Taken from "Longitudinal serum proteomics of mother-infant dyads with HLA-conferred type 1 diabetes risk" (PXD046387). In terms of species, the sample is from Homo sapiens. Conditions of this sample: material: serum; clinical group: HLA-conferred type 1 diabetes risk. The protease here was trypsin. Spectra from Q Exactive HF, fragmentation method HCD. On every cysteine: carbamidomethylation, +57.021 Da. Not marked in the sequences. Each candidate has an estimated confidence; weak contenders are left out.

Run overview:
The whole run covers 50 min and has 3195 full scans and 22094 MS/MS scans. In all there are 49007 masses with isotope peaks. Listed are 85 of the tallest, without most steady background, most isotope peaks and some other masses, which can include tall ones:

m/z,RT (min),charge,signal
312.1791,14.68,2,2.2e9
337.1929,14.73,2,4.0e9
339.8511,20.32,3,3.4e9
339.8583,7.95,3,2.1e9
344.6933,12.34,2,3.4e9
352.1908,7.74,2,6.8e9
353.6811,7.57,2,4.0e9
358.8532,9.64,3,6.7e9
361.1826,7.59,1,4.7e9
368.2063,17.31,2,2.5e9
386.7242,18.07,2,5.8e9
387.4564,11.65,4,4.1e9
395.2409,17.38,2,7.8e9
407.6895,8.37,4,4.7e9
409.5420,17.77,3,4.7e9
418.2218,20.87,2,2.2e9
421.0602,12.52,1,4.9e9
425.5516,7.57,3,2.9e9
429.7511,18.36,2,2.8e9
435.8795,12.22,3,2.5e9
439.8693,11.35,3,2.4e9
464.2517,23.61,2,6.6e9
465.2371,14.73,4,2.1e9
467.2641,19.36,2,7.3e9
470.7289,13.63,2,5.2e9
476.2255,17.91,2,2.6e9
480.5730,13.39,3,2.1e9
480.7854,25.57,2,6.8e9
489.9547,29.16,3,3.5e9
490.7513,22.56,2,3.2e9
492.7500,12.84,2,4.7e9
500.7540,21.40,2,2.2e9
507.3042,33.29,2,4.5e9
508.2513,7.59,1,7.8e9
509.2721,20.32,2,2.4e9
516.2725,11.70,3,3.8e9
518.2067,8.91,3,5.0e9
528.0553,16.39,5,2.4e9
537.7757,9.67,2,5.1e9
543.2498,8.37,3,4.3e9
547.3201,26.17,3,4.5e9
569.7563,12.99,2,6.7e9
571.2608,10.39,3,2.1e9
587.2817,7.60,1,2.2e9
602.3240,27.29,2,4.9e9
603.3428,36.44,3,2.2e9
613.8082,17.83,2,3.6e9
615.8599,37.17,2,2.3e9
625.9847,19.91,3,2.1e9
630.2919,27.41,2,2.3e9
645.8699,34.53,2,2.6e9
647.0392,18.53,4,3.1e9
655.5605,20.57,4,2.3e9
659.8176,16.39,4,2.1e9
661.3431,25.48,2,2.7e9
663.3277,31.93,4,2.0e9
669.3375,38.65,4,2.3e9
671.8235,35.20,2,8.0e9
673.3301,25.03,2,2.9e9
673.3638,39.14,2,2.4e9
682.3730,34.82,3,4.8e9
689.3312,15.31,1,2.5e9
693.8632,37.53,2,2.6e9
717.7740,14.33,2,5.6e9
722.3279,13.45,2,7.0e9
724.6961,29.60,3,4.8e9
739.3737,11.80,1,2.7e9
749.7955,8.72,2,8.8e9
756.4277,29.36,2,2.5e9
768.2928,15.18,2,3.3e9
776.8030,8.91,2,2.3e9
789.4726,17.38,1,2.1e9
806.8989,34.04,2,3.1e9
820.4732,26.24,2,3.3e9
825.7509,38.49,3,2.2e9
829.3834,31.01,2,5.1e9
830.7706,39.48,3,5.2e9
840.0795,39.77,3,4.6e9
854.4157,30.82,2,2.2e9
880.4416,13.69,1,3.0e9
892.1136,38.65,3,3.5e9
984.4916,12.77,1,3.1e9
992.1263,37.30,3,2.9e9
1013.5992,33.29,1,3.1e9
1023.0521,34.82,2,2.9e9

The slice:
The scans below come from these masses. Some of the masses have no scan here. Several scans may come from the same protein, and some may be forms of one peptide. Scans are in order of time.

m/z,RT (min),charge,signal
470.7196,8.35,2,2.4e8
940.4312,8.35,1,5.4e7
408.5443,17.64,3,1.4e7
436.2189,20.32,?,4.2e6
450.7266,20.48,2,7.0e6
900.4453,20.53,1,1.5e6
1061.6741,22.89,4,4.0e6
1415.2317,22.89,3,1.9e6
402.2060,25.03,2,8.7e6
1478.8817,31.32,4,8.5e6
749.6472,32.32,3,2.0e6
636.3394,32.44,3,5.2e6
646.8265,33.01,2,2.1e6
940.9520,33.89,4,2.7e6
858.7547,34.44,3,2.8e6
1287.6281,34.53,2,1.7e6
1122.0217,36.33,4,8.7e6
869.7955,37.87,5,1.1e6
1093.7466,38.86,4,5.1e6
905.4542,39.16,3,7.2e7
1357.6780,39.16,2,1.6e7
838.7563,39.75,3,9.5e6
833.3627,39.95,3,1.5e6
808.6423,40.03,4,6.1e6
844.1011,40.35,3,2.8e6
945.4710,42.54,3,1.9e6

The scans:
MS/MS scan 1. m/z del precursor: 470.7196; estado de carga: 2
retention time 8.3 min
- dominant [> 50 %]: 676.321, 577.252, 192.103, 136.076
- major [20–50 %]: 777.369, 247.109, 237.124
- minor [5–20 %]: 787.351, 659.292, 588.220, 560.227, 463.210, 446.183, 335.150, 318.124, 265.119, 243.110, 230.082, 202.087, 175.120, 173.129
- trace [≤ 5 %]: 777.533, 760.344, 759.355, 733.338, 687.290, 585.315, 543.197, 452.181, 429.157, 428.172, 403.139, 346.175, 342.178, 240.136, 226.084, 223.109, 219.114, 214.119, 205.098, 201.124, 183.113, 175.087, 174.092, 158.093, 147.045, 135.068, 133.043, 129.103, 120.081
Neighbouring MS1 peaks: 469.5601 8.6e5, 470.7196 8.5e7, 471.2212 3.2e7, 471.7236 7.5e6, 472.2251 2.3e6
Peak identities:
- y1, 175.12
- y2, 335.15
- y3, 463.21
- y4, 577.25
- y5, 676.32
- y6, 777.37
- b2, 265.12
- y1-NH3, 158.09
- y2-NH3, 318.12
- y3-NH3, 446.18
- y4-NH3, 560.23
- y5-NH3, 659.29
- y6-H2O, 759.36
- y6-NH3, 760.34
- b2-H2O, 247.11
- b3-H2O, 346.18
- a2, 237.12
- int. TV-CO, 173.13
- int. TV-H2O, 183.11
- int. TV, 201.12
- int. VN, 214.12
- int. NQ, 243.11
- int. VNQ, 342.18
- int. NQC, 403.14
- imm C(cam), 133.04
- imm Y, 136.08
Candidate peptides: {"YTVNQCR": 0.99}
Protein: Ceruloplasmin (CP, P00450)

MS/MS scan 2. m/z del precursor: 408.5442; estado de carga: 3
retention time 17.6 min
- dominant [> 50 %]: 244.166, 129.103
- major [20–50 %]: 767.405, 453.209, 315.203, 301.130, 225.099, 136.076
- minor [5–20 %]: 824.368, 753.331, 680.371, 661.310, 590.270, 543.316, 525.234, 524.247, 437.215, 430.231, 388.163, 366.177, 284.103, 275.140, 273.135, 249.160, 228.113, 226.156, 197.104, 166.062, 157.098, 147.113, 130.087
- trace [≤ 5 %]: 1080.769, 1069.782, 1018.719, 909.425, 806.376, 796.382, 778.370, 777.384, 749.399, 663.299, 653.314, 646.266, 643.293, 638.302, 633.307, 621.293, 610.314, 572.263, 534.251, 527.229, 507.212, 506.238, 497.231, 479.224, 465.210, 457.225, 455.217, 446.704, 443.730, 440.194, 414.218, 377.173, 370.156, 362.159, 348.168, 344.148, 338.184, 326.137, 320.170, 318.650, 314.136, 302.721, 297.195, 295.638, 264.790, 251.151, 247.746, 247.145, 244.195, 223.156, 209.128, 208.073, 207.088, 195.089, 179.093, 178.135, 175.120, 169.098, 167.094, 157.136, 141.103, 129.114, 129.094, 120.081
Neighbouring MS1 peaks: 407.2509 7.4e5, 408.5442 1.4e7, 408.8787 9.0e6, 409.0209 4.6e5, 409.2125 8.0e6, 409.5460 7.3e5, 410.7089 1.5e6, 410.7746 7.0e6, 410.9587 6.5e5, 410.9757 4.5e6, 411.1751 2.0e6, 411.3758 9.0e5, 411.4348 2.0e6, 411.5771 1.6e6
Peak identities:
- y1, 147.11
- y2, 244.17
- y3, 315.20
- y4, 430.23
- y5, 543.32
- y6, 680.37
- y7, 767.41
- b1, 157.10
- b3, 457.23
- b7, 909.43
- b7++, 455.22
- y1-NH3, 130.09
- y2-H2O, 226.16
- y3-H2O, 297.20
- y7-H2O, 749.40
- y8-H2O++, 443.73
- b5-H2O, 663.30
- a1, 129.10
- int. AP-CO, 141.10
- int. AP, 169.10
- int. HS-CO, 197.10
- int. HS-H2O, 207.09
- int. HI-CO, 223.16
- int. HS, 225.10
- int. HI, 251.15
- int. YH-CO, 273.14
- int. YH, 301.13
- int. SHI-H2O, 320.17
- int. SHI, 338.18
- int. HSH-H2O, 344.15
- int. HSH, 362.16
- int. HID, 366.18
- int. YHS, 388.16
- int. HIDA, 437.22
- int. SHID, 453.21
- imm Y, 136.08
Candidate peptides: {"[Carbamyl]-IYHSHIDAPK": 0.85}
Protein: Ceruloplasmin (CP, P00450)

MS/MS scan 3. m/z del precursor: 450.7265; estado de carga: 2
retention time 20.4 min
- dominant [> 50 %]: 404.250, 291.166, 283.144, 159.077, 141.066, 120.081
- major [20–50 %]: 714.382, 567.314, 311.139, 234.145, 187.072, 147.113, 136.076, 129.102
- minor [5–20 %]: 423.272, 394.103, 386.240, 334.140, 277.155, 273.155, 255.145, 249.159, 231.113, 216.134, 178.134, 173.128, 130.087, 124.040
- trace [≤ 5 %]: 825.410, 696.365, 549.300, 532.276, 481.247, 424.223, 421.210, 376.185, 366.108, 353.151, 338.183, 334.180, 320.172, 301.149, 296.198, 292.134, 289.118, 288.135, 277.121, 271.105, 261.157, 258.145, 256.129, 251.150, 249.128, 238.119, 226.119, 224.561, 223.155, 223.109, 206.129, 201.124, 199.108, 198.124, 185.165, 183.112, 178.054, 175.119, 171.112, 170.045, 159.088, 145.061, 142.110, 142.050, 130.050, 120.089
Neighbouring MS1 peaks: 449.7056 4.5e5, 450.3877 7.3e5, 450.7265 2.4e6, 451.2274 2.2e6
Peak identities:
- y1, 147.11
- y2, 234.15
- y3, 291.17
- y4, 404.25
- y5, 567.31
- y6, 714.38
- b2, 187.07
- b3, 334.14
- y1-H2O, 129.10
- y1-NH3, 130.09
- y2-H2O, 216.13
- y3-H2O, 273.16
- y4-H2O, 386.24
- y5-H2O, 549.30
- y6-H2O, 696.37
- y7-H2O, 825.41
- a2, 159.08
- int. GS, 145.06
- int. IG, 171.11
- int. YI-CO, 249.16
- int. IGS, 258.15
- int. EF, 277.12
- int. YI, 277.16
- int. FY-CO, 283.14
- int. FY, 311.14
- int. YIGS, 421.21
- int. FYI, 424.22
- int. FYIG, 481.25
- imm F, 120.08
- imm Y, 136.08
Candidate peptides: {"GEFYIGSK": 0.99}
Protein: Ceruloplasmin (CP, P00450)

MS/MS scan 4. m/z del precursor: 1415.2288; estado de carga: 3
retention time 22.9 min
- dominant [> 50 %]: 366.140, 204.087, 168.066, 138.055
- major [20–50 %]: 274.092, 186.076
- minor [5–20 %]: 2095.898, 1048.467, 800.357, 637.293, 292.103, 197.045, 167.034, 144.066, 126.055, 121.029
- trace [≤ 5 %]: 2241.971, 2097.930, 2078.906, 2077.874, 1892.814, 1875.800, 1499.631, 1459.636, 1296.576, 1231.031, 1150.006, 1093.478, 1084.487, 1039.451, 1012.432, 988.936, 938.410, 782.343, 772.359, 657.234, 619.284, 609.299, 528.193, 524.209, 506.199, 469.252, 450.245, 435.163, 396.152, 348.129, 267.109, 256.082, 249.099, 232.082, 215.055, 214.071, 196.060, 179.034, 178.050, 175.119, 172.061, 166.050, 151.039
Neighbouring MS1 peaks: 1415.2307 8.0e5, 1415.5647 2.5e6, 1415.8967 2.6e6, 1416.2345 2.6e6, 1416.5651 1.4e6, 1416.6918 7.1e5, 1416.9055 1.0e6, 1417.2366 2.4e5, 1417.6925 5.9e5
Peak identities:
- y1, 175.12
- y3, 450.25
- b2, 267.11
- b3, 396.15
- b5, 524.21
- b6, 637.29
- b7, 800.36
- b9, 1012.43
- b2-H2O, 249.10
- b4-H2O, 435.16
- b5-H2O, 506.20
- b6-H2O, 619.28
- b7-H2O, 782.34
- a6, 609.30
- a7, 772.36
- HexNAc fragment oxonium, 138.06
- HexNAc fragment oxonium, 144.07
- HexNAc-2H2O oxonium, 168.07
- HexNAc-H2O oxonium, 186.08
- HexNAc oxonium, 204.09
- NeuAc-H2O oxonium, 274.09
- NeuAc oxonium, 292.10
- HexHexNAc oxonium, 366.14
- Hex2HexNAc oxonium, 528.19
- HexHexNAcNeuAc oxonium, 657.23
- Y1++, 1048.47
- Y2++, 1150.01
- Y3++, 1231.03
- Y1+Fuc, 2241.97
Candidate peptides: {"EHEGAIYPDN[Glycan:HexNAc4Hex5Fuc1NeuAc2]TTDFQR": 0.90}
Protein: Ceruloplasmin (CP, P00450)

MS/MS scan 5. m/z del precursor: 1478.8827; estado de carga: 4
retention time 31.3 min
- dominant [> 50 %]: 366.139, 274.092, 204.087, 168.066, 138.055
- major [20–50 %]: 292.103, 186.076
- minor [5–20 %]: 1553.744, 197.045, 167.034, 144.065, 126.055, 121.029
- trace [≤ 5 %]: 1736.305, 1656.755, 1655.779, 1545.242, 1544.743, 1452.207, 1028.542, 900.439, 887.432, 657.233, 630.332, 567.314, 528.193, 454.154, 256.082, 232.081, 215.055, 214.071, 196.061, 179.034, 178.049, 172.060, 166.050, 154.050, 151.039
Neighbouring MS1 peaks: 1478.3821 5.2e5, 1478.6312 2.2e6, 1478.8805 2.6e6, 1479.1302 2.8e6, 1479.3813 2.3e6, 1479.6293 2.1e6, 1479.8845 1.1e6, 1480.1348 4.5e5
Peak identities:
- y5, 567.31
- y8, 900.44
- y9, 1028.54
- b5, 630.33
- b7, 887.43
- HexNAc fragment oxonium, 138.06
- HexNAc fragment oxonium, 144.07
- HexNAc-2H2O oxonium, 168.07
- HexNAc-H2O oxonium, 186.08
- HexNAc oxonium, 204.09
- NeuAc-H2O oxonium, 274.09
- NeuAc oxonium, 292.10
- HexHexNAc oxonium, 366.14
- Hex2HexNAc oxonium, 528.19
- HexHexNAcNeuAc oxonium, 657.23
- Y0++, 1452.21
- Y1++, 1553.74
- Y3++, 1736.31
Candidate peptides: {"ELHHLQEQNVSNAFLDKGEFYIGSK carrying about 3009 Da of N-glycan of unsettled composition": 0.90}
Protein: Ceruloplasmin (CP, P00450)

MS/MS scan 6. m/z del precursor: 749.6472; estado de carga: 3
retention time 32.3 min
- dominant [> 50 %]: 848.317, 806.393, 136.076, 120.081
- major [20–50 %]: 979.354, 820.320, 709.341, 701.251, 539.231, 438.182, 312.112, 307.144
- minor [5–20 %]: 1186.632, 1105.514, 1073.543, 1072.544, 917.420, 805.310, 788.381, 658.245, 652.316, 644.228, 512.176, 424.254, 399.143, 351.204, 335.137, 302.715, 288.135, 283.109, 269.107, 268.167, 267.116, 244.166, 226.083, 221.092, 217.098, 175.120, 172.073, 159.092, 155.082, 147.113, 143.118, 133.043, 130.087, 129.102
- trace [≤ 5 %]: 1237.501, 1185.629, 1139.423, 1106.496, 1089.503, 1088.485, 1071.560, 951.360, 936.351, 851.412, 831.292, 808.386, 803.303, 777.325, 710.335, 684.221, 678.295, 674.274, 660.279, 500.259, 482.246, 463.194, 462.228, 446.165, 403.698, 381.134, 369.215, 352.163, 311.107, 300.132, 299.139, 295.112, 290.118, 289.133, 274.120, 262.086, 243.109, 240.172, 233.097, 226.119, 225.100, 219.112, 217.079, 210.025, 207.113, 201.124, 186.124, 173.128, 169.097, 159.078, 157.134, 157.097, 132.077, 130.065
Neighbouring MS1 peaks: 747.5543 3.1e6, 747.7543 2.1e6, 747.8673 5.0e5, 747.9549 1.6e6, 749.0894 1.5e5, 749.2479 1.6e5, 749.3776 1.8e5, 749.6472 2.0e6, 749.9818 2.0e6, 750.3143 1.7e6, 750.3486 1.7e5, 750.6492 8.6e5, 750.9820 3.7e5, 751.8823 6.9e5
Peak identities:
- y1, 147.11
- y2, 307.14
- y3, 438.18
- y4, 539.23
- y5, 652.32
- y6, 709.34
- y7, 806.39
- y7++, 403.70
- y10, 1105.51
- b2, 312.11
- b3, 399.14
- b5, 644.23
- b6, 701.25
- b7, 848.32
- b8, 979.35
- y1-H2O, 129.10
- y1-NH3, 130.09
- y2-H2O, 289.13
- y2-NH3, 290.12
- y7-H2O, 788.38
- y8-NH3, 917.42
- y10-NH3, 1088.49
- b3-H2O, 381.13
- b4-H2O, 512.18
- b6-NH3, 684.22
- b7-NH3, 831.29
- a7, 820.32
- a8, 951.36
- int. PG, 155.08
- int. NG, 172.07
- int. YG, 221.09
- int. HS, 225.10
- int. QP, 226.12
- int. TM, 233.10
- int. NQ, 243.11
- int. MY-CO, 267.12
- int. PGL, 268.17
- int. MY, 295.11
- int. GNQ, 300.13
- int. YGN, 335.14
- int. PGLT, 369.22
- int. YGNQ, 463.19
- imm F, 120.08
- imm C(cam), 133.04
- imm Y, 136.08
Candidate peptides: {"[Carbamyl]-MHSMNGFMYGNQPGLTMCK": 0.90}
Protein: Ceruloplasmin (CP, P00450)

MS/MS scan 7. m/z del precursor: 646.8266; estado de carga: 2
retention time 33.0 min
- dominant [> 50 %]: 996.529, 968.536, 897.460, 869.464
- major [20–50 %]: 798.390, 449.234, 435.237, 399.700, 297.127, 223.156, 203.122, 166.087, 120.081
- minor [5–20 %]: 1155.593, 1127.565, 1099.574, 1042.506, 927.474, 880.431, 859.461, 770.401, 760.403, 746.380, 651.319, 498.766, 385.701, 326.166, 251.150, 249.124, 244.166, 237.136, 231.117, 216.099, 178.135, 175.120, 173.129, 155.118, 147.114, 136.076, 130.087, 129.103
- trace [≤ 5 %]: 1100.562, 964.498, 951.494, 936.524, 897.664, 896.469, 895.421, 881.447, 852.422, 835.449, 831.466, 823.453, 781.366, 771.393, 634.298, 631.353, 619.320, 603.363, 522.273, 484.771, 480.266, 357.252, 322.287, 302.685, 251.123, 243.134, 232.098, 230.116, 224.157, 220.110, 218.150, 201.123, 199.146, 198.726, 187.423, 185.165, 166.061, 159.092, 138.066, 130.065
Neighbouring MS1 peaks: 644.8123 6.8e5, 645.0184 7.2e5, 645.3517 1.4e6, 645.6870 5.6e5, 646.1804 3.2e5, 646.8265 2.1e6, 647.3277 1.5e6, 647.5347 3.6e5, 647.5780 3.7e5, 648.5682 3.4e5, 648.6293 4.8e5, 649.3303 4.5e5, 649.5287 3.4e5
Peak identities:
- y1, 166.09
- y2, 297.13
- y7, 927.47
- y8, 1042.51
- y9, 1155.59
- b2, 251.15
- b4, 522.27
- b5, 651.32
- b5++, 326.17
- b6, 798.39
- b6++, 399.70
- b7, 897.46
- b7++, 449.23
- b8, 996.53
- b8++, 498.77
- b9, 1127.57
- b5-NH3, 634.30
- b6-NH3, 781.37
- b7-NH3, 880.43
- a2, 223.16
- a6, 770.40
- a7, 869.46
- a8, 968.54
- a9, 1099.57
- int. VV, 199.15
- int. VM-CO, 203.12
- int. VM, 231.12
- imm F, 120.08
- a2 isotope, 224.16
Candidate peptides: {"HIDREFVVMF": 0.99}
Protein: Ceruloplasmin (CP, P00450)

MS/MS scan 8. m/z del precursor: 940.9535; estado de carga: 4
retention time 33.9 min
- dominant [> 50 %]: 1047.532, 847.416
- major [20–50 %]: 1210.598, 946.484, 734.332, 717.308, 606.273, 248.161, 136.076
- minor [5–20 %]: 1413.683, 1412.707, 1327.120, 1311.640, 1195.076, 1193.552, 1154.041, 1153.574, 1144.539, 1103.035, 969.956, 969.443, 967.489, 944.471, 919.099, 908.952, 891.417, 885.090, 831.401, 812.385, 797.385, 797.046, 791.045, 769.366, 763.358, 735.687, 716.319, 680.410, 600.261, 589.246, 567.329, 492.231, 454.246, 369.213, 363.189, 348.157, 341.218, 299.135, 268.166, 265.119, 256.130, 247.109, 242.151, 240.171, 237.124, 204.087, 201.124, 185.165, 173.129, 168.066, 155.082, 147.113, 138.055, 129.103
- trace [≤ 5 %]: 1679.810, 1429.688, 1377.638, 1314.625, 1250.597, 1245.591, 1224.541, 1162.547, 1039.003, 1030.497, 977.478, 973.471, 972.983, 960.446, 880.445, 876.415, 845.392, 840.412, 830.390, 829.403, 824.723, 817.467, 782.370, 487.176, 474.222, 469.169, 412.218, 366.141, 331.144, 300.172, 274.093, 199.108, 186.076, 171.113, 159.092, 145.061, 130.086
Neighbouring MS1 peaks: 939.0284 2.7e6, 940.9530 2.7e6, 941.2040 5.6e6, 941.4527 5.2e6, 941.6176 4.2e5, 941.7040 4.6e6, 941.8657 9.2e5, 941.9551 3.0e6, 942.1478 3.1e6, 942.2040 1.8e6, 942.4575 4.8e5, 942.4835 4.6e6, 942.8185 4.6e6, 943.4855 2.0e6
Peak identities:
- y1, 147.11
- y2, 248.16
- y3, 363.19
- y4, 492.23
- y5, 606.27
- y6, 734.33
- y7, 847.42
- y8, 946.48
- y9, 1047.53
- y10, 1210.60
- y11, 1311.64
- y17++, 969.44
- b1, 145.06
- b3, 299.14
- b4, 412.22
- y1-H2O, 129.10
- y1-NH3, 130.09
- y4-H2O, 474.22
- y5-NH3, 589.25
- y6-H2O, 716.32
- y6-NH3, 717.31
- y7-H2O, 829.40
- y7-NH3, 830.39
- y9-NH3, 1030.50
- y17-H2O++, 960.45
- int. PG, 155.08
- int. GI, 171.11
- int. VT-CO, 173.13
- int. VT, 201.12
- int. TY-CO, 237.12
- int. LQ, 242.15
- int. TY-H2O, 247.11
- int. TY, 265.12
- int. PGI, 268.17
- int. IW, 300.17
- int. VLQ, 341.22
- int. PGIW, 454.25
- int. QNED, 487.18
- int. PGIWL, 567.33
- int. PGIWLL, 680.41
- imm Y, 136.08
- imm W, 159.09
Candidate peptides: {"[Carbamyl]-TPGIWLLHCHVTDHIHAGMETTYTVLQNEDTK": 0.60}
Protein: Ceruloplasmin (CP, P00450), if the peptide is right

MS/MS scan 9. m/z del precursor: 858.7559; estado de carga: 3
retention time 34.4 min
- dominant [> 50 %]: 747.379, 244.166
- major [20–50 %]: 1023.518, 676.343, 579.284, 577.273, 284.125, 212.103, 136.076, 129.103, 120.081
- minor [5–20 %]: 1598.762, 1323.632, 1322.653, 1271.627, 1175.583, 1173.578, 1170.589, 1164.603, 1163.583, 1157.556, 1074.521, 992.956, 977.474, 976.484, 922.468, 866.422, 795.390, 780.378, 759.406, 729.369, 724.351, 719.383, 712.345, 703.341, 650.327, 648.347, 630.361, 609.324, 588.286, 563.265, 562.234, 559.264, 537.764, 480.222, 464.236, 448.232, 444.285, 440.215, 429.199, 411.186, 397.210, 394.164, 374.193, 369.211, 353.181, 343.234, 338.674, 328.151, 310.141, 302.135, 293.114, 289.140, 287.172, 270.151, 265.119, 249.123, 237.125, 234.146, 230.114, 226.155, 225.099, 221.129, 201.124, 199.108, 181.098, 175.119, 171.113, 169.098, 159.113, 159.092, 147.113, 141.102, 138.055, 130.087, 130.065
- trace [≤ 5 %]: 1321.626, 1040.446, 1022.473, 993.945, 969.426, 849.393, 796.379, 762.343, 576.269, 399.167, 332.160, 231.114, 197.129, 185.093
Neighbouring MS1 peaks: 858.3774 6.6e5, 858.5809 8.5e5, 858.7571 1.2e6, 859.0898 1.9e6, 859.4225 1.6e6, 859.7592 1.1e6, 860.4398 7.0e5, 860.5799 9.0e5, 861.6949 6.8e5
Peak identities:
- y1, 147.11
- y2, 244.17
- y3, 343.23
- y4, 444.29
- y5, 630.36
- y6, 759.41
- y7, 922.47
- y8, 1023.52
- y9, 1170.59
- y10, 1271.63
- y13, 1598.76
- b2, 230.11
- b10, 976.48
- y1-H2O, 129.10
- y1-NH3, 130.09
- y2-H2O, 226.16
- b2-H2O, 212.10
- int. PTE-H2O, 310.14
- int. PTE, 328.15
- int. PPSA, 353.18
- int. VAPT, 369.21
- int. TYE, 394.16
- int. PTET, 429.20
- int. PPSAS, 440.22
- int. PSASH, 480.22
- int. PTETF, 576.27
- int. PPSASH, 577.27
- imm F, 120.08
- imm Y, 136.08
- imm W, 159.09
Candidate peptides: {"[Carbamyl]-SVPPSASHVAPTETFTYEWTVPK": 0.90}
Protein: Ceruloplasmin (CP, P00450)

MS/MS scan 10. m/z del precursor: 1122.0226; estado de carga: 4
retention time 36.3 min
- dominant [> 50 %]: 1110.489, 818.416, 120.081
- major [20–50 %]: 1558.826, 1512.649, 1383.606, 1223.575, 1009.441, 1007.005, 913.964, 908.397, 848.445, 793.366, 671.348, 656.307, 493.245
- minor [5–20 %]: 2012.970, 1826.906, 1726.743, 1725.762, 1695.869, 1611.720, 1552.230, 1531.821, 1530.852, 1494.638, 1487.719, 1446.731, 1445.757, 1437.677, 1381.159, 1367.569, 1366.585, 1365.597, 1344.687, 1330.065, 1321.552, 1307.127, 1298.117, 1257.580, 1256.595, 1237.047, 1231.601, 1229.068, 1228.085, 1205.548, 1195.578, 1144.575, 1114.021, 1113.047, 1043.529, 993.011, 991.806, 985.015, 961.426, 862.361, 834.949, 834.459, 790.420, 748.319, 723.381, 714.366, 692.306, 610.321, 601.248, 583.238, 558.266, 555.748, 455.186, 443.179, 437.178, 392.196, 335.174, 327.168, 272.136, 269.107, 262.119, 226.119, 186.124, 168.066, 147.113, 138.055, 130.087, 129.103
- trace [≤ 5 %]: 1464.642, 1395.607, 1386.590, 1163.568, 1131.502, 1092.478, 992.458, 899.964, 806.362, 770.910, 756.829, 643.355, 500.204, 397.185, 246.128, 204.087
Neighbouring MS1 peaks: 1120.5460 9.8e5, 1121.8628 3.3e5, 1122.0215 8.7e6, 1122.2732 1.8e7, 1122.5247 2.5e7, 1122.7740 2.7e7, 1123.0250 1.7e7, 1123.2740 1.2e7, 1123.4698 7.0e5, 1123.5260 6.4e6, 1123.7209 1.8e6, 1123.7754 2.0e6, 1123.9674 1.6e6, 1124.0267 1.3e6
Peak identities:
- y1, 147.11
- y3, 335.17
- y4, 392.20
- y5, 493.25
- y6, 656.31
- y7, 793.37
- y7++, 397.19
- y8, 908.40
- y9, 1009.44
- y10, 1110.49
- y10++, 555.75
- y11, 1223.58
- y12, 1383.61
- y12++, 692.31
- y13, 1512.65
- y13++, 756.83
- y14, 1611.72
- y14++, 806.36
- y15, 1725.76
- y22++, 1237.05
- y23++, 1330.07
- y24++, 1395.61
- b2, 272.14
- b5, 558.27
- b6, 671.35
- b7, 818.42
- b9, 1043.53
- b10, 1144.58
- b11, 1231.60
- b12, 1344.69
- b13++, 723.38
- b14, 1558.83
- b15, 1695.87
- b15++, 848.45
- b16, 1826.91
- b16++, 913.96
- b17++, 1007.01
- b19++, 1113.05
- b20++, 1163.57
- b21++, 1228.09
- b22++, 1256.60
- b23++, 1307.13
- b25++, 1437.68
- b26+++, 991.81
- y1-H2O, 129.10
- y1-NH3, 130.09
- y10-H2O, 1092.48
- y12-H2O, 1365.60
- y12-NH3, 1366.59
- y13-H2O, 1494.64
- y13-NH3++, 748.32
- y23-NH3++, 1321.55
- y24-H2O++, 1386.59
- b6-H2O++, 327.17
- b13-H2O++, 714.37
- b14-H2O++, 770.91
- b23-H2O++, 1298.12
- a6, 643.36
- a7, 790.42
- int. PQ, 226.12
- int. FN, 262.12
- int. HM, 269.11
- int. PDTE, 443.18
- int. HMW, 455.19
- int. PDTEGT, 601.25
- imm F, 120.08
Candidate peptides: {"RDTANLFPQTSLTLHMWPDTEGTFNVECLTTDHYTGGMK": 0.99}
Protein: Ceruloplasmin (CP, P00450)

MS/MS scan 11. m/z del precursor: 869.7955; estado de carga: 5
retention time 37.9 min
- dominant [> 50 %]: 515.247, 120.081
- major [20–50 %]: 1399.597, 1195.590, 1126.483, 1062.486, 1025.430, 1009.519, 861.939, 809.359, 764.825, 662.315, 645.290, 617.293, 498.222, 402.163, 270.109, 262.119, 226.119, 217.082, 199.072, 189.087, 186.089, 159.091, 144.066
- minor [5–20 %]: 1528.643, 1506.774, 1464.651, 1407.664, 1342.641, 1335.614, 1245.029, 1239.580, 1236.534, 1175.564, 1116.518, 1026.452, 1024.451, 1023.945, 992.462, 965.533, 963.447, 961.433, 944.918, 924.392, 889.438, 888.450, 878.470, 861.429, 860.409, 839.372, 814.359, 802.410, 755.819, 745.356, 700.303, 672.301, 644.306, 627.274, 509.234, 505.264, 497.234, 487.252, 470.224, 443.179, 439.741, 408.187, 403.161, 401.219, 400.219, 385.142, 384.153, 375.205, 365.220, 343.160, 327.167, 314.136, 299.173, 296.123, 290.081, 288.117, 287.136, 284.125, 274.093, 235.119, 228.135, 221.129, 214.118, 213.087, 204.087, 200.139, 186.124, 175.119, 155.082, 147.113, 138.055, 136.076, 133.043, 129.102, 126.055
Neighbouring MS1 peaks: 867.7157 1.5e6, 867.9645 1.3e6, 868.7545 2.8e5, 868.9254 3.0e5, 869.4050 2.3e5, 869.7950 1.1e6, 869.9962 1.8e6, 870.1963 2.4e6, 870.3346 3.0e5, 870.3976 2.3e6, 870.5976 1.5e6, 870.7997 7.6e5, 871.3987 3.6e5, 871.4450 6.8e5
Peak identities:
- y1, 147.11
- y4, 408.19
- y5, 509.23
- y6, 672.30
- y7, 809.36
- y8, 924.39
- y9, 1025.43
- y10, 1126.48
- y11, 1239.58
- y12, 1399.60
- y12++, 700.30
- y13, 1528.64
- y13++, 764.83
- y14++, 814.36
- y16++, 944.92
- y18++, 1023.95
- y22++, 1245.03
- b2, 217.08
- b3, 288.12
- b4, 402.16
- b5, 515.25
- b6, 662.32
- y1-H2O, 129.10
- y9-CH4SO, 961.43
- y10-CH4SO, 1062.49
- y11-CH4SO, 1175.56
- y13-CH4SO, 1464.65
- y13-H2O++, 755.82
- y22-NH3++, 1236.53
- b2-H2O, 199.07
- b3-H2O, 270.11
- b4-H2O, 384.15
- b4-NH3, 385.14
- b5-H2O, 497.23
- b5-NH3, 498.22
- b6-H2O, 644.31
- b6-NH3, 645.29
- a2, 189.09
- a5, 487.25
- int. AN, 186.09
- int. NV-CO, 186.12
- int. NL-CO, 200.14
- int. PD, 213.09
- int. NV, 214.12
- int. PQ, 226.12
- int. NL, 228.14
- int. FN, 262.12
- int. TAN, 287.14
- int. EC, 290.08
- int. PDT-H2O, 296.12
- int. ANL, 299.17
- int. PDT, 314.14
- int. PQT, 327.17
- int. NVE, 343.16
- int. NLF, 375.21
- int. TANL, 400.22
- int. ECL, 403.16
- int. PDTE, 443.18
- imm F, 120.08
- imm C(cam), 133.04
- imm Y, 136.08
- imm W, 159.09
- y18++ isotope, 1024.45
Candidate peptides: {"DTANLFPQTSLTLHMWPDTEGTFNVECLTTDHYTGGM[Oxidation]K": 0.99}
Protein: Ceruloplasmin (CP, P00450)

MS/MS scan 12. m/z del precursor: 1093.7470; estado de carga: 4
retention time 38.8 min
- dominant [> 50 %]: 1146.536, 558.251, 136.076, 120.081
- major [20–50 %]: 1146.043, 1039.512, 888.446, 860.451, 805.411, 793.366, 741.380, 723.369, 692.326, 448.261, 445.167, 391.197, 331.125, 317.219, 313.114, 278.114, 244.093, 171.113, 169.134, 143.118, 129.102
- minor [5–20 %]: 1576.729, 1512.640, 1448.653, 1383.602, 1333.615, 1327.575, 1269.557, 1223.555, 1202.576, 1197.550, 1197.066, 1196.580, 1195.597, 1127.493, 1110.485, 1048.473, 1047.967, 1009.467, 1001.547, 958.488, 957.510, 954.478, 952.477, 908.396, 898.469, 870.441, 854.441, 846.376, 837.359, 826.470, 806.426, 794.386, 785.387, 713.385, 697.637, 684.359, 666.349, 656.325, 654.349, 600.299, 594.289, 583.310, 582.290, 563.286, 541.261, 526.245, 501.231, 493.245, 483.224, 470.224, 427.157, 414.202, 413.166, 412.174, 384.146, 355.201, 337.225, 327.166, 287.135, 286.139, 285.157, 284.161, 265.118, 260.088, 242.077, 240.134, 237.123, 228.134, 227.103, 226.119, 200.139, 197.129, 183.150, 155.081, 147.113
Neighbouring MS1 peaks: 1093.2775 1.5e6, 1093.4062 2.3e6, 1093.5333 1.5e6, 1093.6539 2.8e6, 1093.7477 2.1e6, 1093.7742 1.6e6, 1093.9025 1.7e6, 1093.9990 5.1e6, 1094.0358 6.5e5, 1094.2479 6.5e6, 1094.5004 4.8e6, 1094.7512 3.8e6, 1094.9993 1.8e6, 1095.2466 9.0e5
Peak identities:
- y1, 147.11
- y5, 493.25
- y7, 793.37
- y8, 908.40
- y10, 1110.49
- y12, 1383.60
- y13, 1512.64
- b2, 260.09
- b3, 331.13
- b4, 445.17
- b5, 558.25
- y1-H2O, 129.10
- b2-H2O, 242.08
- b3-H2O, 313.11
- b4-H2O, 427.16
- int. TAN, 287.14
- int. PQT, 327.17
- imm F, 120.08
- imm Y, 136.08
Candidate peptides: {"[Carbamyl]-DTANLFPQTSLTLHMWPDTEGTFNVECLTTDHYTGGMK": 0.40}
Protein: Ceruloplasmin (CP, P00450), if the peptide is right

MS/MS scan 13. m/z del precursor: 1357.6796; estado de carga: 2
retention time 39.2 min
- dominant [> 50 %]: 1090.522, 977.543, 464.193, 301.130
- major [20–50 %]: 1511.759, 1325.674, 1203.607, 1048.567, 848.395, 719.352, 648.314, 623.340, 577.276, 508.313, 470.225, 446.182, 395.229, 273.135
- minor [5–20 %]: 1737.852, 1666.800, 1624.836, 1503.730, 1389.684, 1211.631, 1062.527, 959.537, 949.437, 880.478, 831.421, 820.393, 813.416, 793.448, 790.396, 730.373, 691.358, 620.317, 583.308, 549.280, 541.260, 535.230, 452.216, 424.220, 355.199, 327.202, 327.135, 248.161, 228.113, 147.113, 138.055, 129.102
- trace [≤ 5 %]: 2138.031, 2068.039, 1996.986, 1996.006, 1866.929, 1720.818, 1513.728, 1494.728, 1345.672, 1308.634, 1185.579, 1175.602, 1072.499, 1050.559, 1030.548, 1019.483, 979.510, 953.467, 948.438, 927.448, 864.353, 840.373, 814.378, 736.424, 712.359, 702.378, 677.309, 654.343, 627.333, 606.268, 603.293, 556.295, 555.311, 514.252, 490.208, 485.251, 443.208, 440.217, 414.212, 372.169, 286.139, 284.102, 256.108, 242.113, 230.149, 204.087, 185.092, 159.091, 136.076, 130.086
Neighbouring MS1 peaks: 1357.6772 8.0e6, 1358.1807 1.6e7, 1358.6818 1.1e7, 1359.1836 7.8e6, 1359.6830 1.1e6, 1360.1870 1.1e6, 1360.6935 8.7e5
Peak identities:
- y1, 147.11
- y2, 248.16
- y3, 395.23
- y4, 508.31
- y5, 623.34
- y6, 736.42
- y7, 793.45
- y8, 880.48
- y10, 1048.57
- y11, 1211.63
- y12, 1325.67
- y13, 1511.76
- y14, 1624.84
- y17, 1996.01
- b2, 301.13
- b3, 464.19
- b4, 577.28
- b5, 648.31
- b6, 719.35
- b7, 848.40
- b9, 1090.52
- b10, 1203.61
- b11, 1389.68
- b12, 1503.73
- b13, 1666.80
- y1-H2O, 129.10
- y1-NH3, 130.09
- y2-H2O, 230.15
- y10-H2O, 1030.55
- y13-NH3, 1494.73
- b3-H2O, 446.18
- a2, 273.14
- a4, 549.28
- a5, 620.32
- a6, 691.36
- a9, 1062.53
- int. PS, 185.09
- int. PSG, 242.11
- int. GID, 286.14
- int. YY, 327.14
- int. PSGI, 355.20
- int. IWN, 414.21
- int. YYI, 440.22
- int. PSGID, 470.23
- int. WNYA, 535.23
- int. PSGIDI, 583.31
- imm Y, 136.08
- imm W, 159.09
Candidate peptides: {"HYYIAAEEIIWNYAPSGIDIFTK": 0.99}
Protein: Ceruloplasmin (CP, P00450)

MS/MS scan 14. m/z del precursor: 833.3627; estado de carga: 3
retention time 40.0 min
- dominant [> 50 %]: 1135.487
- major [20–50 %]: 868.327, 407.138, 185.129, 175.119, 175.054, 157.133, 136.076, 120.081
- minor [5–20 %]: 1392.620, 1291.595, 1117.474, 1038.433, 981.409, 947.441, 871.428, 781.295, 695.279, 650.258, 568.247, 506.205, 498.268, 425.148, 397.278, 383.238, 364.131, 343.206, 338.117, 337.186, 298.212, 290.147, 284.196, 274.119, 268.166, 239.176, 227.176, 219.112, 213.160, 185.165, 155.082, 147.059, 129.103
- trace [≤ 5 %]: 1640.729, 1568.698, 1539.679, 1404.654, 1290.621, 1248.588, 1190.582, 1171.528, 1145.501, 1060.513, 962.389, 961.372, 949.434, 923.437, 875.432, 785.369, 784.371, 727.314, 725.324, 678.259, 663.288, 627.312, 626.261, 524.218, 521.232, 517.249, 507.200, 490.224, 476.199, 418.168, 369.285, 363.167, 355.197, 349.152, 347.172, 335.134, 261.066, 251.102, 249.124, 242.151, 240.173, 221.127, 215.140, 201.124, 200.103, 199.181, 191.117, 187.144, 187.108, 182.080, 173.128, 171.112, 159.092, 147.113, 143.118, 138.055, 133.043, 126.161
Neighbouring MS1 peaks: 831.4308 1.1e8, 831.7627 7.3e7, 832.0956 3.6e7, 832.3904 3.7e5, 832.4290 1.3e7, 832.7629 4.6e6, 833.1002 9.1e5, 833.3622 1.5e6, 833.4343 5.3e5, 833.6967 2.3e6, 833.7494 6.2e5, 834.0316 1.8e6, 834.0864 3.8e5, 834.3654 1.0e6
Peak identities:
- y1, 175.12
- y2, 290.15
- y4, 490.22
- y5, 650.26
- y6, 781.30
- y7, 868.33
- y8, 981.41
- y9, 1038.43
- y10, 1135.49
- y10++, 568.25
- y11, 1248.59
- y13, 1392.62
- y14, 1539.68
- y15, 1640.73
- b1, 175.05
- b2, 338.12
- b3, 425.15
- b4, 524.22
- b6, 695.28
- y10-H2O, 1117.47
- b3-H2O, 407.14
- b4-H2O, 506.21
- b6-NH3, 678.26
- a1, 147.06
- int. GL-CO, 143.12
- int. PG, 155.08
- int. GL, 171.11
- int. SL-CO, 173.13
- int. SV, 187.11
- int. SL, 201.12
- int. TF-CO, 221.13
- int. TF, 249.12
- int. YS, 251.10
- int. LPG, 268.17
- int. NGY, 335.13
- int. GSLP, 355.20
- imm F, 120.08
- imm C(cam), 133.04
- imm Y, 136.08
Candidate peptides: {"[Carbamyl]-MYSVNGYTFGSLPGLSMCAEDR": 0.90}
Protein: Ceruloplasmin (CP, P00450)

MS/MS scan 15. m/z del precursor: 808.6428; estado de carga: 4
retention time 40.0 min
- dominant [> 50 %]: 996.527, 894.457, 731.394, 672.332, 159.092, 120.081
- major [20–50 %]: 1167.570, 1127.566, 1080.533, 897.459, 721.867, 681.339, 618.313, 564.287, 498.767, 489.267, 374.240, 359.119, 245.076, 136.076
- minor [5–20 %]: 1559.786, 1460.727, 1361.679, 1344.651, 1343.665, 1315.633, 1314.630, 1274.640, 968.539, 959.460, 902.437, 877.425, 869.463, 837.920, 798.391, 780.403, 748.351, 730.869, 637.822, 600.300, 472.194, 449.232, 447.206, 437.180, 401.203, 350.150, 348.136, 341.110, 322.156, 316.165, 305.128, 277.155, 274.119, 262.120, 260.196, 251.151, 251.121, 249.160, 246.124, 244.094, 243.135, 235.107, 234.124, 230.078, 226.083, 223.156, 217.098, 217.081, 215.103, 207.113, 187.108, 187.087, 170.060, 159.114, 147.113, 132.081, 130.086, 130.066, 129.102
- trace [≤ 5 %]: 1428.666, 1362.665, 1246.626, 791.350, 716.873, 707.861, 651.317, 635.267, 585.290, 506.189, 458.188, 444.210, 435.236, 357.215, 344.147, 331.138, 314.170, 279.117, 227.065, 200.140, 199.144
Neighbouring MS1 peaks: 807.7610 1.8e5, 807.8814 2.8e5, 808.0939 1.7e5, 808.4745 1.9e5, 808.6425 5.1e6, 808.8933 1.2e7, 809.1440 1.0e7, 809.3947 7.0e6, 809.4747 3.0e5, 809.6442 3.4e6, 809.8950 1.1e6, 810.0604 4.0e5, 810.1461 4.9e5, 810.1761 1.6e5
Relative to scan 7, this peptide measures about 1938.90 Da heavier. Recurring here: scan 7's b2, b5, b6, b7, b7++, b8, b8++ and b9.
Peak identities:
- y1, 147.11
- y2, 260.20
- y3, 374.24
- y4, 489.27
- y5, 618.31
- y6, 731.39
- y7, 894.46
- y8, 1080.53
- y9, 1167.57
- y10, 1314.63
- y11, 1428.67
- b2, 251.15
- b5, 651.32
- b6, 798.39
- b7, 897.46
- b7++, 449.23
- b8, 996.53
- b8++, 498.77
- b9, 1127.57
- b9++, 564.29
- b10, 1274.64
- b10++, 637.82
- b11, 1361.68
- b11++, 681.34
- b12, 1460.73
- b12++, 730.87
- b13++, 780.40
- b14++, 837.92
- b15++, 902.44
- b16++, 959.46
- y1-H2O, 129.10
- y1-NH3, 130.09
- y3-NH3, 357.22
- y5-H2O, 600.30
- y7-NH3, 877.43
- b11-H2O, 1343.67
- b11-NH3, 1344.65
- b11-H2O++, 672.33
- b12-H2O++, 721.87
- a2, 223.16
- a7, 869.46
- int. SV-CO, 159.11
- int. SV, 187.11
- int. VV, 199.14
- int. FS-CO, 207.11
- int. VD, 215.10
- int. DE-CO, 217.08
- int. FS-H2O, 217.10
- int. EN-H2O, 226.08
- int. DE-H2O, 227.07
- int. DN, 230.08
- int. NF-CO, 234.12
- int. FS, 235.11
- int. LE, 243.14
- int. EN, 244.09
- int. DE, 245.08
- int. SW-CO, 246.12
- int. YL-CO, 249.16
- int. MF-CO, 251.12
- int. NF, 262.12
- int. SW, 274.12
- int. YL, 277.16
- int. MF, 279.12
- int. VVD, 314.17
- int. WY-CO, 322.16
- int. DEN-H2O, 341.11
- int. VDE, 344.15
- int. WY, 350.15
- int. DEN, 359.12
- int. SVVD, 401.20
- int. SWY, 437.18
- int. VDEN, 458.19
- int. DENF, 506.19
- imm F, 120.08
- imm Y, 136.08
- imm W, 159.09
- y10 isotope, 1315.63
Candidate peptides: {"HIDREFVVMFSVVDENFSWYLEDNIK": 0.99}
Protein: Ceruloplasmin (CP, P00450)

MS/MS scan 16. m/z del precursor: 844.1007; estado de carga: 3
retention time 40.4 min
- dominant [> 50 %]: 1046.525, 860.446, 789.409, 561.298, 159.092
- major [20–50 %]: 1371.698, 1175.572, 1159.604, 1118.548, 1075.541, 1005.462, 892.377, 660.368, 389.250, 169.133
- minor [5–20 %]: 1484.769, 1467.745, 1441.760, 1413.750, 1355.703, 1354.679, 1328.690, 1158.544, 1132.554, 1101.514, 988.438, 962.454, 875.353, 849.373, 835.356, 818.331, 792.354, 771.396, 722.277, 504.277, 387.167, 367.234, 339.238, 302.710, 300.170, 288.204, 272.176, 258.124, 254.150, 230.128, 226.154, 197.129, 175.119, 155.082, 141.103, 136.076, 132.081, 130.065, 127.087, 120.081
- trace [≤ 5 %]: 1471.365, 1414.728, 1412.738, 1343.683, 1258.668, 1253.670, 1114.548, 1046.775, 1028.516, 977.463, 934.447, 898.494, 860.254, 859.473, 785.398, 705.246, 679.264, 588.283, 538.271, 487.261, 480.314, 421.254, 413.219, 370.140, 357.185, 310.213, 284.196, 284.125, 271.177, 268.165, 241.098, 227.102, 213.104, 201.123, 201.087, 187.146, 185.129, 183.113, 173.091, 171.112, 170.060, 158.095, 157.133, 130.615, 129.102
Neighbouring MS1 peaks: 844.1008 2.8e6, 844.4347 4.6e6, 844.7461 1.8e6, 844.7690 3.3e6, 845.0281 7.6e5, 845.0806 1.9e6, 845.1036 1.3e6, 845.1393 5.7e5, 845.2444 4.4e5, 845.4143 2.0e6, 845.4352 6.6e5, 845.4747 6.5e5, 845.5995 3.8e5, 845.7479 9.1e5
Peak identities: no ion series assigned
Candidate peptides: unassigned

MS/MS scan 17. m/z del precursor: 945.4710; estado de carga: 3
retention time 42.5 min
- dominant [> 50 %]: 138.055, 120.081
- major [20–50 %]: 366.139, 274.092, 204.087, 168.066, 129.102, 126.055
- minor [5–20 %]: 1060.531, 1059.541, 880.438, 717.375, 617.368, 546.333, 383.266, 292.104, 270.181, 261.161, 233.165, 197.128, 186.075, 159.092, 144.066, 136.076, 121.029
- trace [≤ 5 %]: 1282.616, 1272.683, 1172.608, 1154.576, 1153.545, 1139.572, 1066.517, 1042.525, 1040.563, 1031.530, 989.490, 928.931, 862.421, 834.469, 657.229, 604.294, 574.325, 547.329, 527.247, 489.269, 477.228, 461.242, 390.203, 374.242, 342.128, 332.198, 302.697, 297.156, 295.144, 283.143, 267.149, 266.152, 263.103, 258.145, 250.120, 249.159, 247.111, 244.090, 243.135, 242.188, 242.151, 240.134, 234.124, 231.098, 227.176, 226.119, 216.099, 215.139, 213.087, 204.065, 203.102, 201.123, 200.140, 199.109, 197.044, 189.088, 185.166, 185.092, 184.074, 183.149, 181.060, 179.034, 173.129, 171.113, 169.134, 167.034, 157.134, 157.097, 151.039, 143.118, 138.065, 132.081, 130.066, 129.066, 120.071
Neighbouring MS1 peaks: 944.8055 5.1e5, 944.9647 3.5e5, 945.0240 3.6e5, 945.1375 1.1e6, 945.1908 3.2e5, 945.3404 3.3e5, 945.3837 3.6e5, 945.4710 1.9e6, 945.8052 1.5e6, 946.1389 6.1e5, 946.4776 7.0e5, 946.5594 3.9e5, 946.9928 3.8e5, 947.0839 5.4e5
Peak identities:
- y3, 374.24
- y4, 489.27
- y5, 604.29
- y6, 717.38
- y7, 880.44
- y8, 1066.52
- y9, 1153.55
- y10, 1282.62
- b2, 243.14
- b3, 390.20
- b4, 461.24
- b5, 574.33
- b7, 834.47
- y1-H2O, 129.10
- y2-H2O, 242.19
- y7-H2O, 862.42
- a2, 215.14
- a5, 546.33
- int. FAL, 332.20
- imm F, 120.08
- imm Y, 136.08
- imm W, 159.09
Candidate peptides: {"LEFALLFLVFDENESWYLDDNIK via the M+1 peak": 0.98}
Protein: Ceruloplasmin (CP, P00450)

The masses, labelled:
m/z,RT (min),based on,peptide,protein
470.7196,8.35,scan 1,YTVNQCR,CP
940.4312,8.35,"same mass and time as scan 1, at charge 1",YTVNQCR,CP
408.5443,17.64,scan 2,[Carbamyl]-IYHSHIDAPK,CP
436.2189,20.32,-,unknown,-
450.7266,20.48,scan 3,GEFYIGSK,CP
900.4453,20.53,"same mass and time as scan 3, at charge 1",GEFYIGSK,CP
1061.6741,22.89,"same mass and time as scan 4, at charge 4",EHEGAIYPDN[Glycan:HexNAc4Hex5Fuc1NeuAc2]TTDFQR,CP
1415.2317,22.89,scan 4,EHEGAIYPDN[Glycan:HexNAc4Hex5Fuc1NeuAc2]TTDFQR,CP
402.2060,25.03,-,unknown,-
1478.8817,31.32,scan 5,ELHHLQEQNVSNAFLDKGEFYIGSK plus an N-glycan near 3009 Da; its composition is open,CP
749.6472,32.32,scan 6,[Carbamyl]-MHSMNGFMYGNQPGLTMCK,CP
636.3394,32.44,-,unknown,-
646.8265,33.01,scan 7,HIDREFVVMF,CP
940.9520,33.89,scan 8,[Carbamyl]-TPGIWLLHCHVTDHIHAGMETTYTVLQNEDTK (uncertain),"CP, if the peptide is right"
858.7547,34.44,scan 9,[Carbamyl]-SVPPSASHVAPTETFTYEWTVPK,CP
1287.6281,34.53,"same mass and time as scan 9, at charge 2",[Carbamyl]-SVPPSASHVAPTETFTYEWTVPK,CP
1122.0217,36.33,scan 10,RDTANLFPQTSLTLHMWPDTEGTFNVECLTTDHYTGGMK,CP
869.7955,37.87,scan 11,DTANLFPQTSLTLHMWPDTEGTFNVECLTTDHYTGGM[Oxidation]K,CP
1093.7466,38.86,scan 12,[Carbamyl]-DTANLFPQTSLTLHMWPDTEGTFNVECLTTDHYTGGMK (only a guess),"CP, if the peptide is right"
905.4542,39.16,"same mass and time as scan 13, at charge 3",HYYIAAEEIIWNYAPSGIDIFTK,CP
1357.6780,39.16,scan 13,HYYIAAEEIIWNYAPSGIDIFTK,CP
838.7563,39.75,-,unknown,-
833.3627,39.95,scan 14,[Carbamyl]-MYSVNGYTFGSLPGLSMCAEDR,CP
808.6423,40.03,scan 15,HIDREFVVMFSVVDENFSWYLEDNIK,CP
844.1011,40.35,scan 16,unknown,-
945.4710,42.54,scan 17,LEFALLFLVFDENESWYLDDNIK via the M+1 peak,CP

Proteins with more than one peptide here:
- Scans 1, 2, 3, 4, 5, 6, 7, 9, 10, 11, 13, 14, 15 and 17: 14 peptides of Ceruloplasmin (CP, P00450). These scans cover residues 129-144, 178-187, 212-237, 259-280, 373-395, 501-523, 620-638, 672-710, 713-719, 754-778 and 914-936 of its 1065 residues. Scans 8 and 12 may belong here too.